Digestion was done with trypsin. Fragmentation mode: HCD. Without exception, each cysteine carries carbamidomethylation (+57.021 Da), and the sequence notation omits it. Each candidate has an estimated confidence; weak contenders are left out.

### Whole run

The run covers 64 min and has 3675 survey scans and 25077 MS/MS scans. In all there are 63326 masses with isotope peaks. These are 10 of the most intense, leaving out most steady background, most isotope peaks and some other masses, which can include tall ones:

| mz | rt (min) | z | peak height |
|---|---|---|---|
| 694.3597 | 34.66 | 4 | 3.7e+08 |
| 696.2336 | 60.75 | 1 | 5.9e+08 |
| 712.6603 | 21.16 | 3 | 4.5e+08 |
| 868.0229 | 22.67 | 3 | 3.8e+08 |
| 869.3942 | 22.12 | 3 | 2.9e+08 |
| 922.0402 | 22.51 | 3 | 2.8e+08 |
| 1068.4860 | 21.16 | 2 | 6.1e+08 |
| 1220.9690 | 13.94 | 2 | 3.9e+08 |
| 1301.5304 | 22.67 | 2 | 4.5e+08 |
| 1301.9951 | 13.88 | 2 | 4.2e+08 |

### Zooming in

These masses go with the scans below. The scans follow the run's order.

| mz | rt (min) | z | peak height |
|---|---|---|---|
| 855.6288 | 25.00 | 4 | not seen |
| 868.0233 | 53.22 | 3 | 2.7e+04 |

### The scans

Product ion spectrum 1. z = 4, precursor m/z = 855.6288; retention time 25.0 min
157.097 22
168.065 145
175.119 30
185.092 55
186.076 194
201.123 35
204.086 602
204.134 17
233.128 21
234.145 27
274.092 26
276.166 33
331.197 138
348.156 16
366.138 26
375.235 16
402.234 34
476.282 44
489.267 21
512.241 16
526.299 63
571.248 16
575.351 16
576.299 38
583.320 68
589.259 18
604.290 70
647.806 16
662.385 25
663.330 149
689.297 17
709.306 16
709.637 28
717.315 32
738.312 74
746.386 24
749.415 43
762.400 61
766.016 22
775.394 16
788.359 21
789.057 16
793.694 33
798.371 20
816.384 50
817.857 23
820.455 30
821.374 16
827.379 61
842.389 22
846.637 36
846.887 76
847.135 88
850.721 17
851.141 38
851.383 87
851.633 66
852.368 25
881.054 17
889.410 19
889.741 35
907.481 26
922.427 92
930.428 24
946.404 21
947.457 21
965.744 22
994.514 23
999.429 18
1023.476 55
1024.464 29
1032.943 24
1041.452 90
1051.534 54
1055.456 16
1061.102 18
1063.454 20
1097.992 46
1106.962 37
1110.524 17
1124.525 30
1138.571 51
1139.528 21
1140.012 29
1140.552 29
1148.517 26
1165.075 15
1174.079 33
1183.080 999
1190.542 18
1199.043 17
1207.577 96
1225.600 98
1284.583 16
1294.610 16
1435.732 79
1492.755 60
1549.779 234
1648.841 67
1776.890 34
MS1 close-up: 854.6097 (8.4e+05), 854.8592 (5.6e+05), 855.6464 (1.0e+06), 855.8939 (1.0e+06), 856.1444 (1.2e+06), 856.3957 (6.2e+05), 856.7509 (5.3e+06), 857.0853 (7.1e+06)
Annotation: {"a2": 157.10, "b2": 185.09, "y2": 204.13, "b3": 348.16, "y5": 526.30, "y6": 583.32, "y11++": 604.29, "y12++": 647.81, "b13++": 689.30, "y7": 746.39, "precursor-NH3++++": 851.38, "precursor-NH3++++ isotope": 851.63, "y9-NH3": 930.43, "y9": 947.46, "b18++": 999.43, "b19++": 1063.45, "b20++": 1106.96, "y10": 1110.52, "y11-NH3": 1190.54, "y11": 1207.58, "y12": 1294.61}
Likeliest peptide: PSYGSGYQSHQGQQQSYNQSPYSNYGPPQGK - good, 90%
Likely also present: EVTSAHTAEETTGNNHSSLDLTTTCVSSSAPSK, charge 4, m/z 855.65; its peaks: y2 234.15, y3 331.20, y4 402.23, y5 489.27, y6 576.30, y7 663.33, y8 762.40, y9 922.43, y10 1023.48, y11 1124.53

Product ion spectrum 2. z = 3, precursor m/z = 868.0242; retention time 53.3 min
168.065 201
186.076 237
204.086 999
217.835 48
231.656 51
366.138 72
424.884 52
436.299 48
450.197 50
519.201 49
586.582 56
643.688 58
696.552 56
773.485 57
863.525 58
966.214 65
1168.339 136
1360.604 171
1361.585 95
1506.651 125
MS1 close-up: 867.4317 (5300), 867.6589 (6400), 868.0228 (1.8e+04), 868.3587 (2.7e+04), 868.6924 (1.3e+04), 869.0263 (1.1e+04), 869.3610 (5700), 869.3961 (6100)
Annotation: none
Likeliest peptide: M[Oxidation]TASCYSRCSHYSHDHFHFR - tentative, 60%

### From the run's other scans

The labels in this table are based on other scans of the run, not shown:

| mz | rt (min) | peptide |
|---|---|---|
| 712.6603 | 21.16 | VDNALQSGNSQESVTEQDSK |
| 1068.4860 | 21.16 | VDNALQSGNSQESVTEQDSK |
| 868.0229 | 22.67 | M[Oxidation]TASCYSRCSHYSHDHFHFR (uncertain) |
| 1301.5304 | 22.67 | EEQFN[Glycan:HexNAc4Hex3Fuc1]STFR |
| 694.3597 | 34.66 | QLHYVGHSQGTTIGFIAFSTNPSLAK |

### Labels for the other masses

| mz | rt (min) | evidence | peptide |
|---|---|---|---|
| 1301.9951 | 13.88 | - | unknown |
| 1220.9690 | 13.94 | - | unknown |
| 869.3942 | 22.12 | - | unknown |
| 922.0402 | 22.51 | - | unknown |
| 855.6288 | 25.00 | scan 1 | PSYGSGYQSHQGQQQSYNQSPYSNYGPPQGK |
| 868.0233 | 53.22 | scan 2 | M[Oxidation]TASCYSRCSHYSHDHFHFR (uncertain) |
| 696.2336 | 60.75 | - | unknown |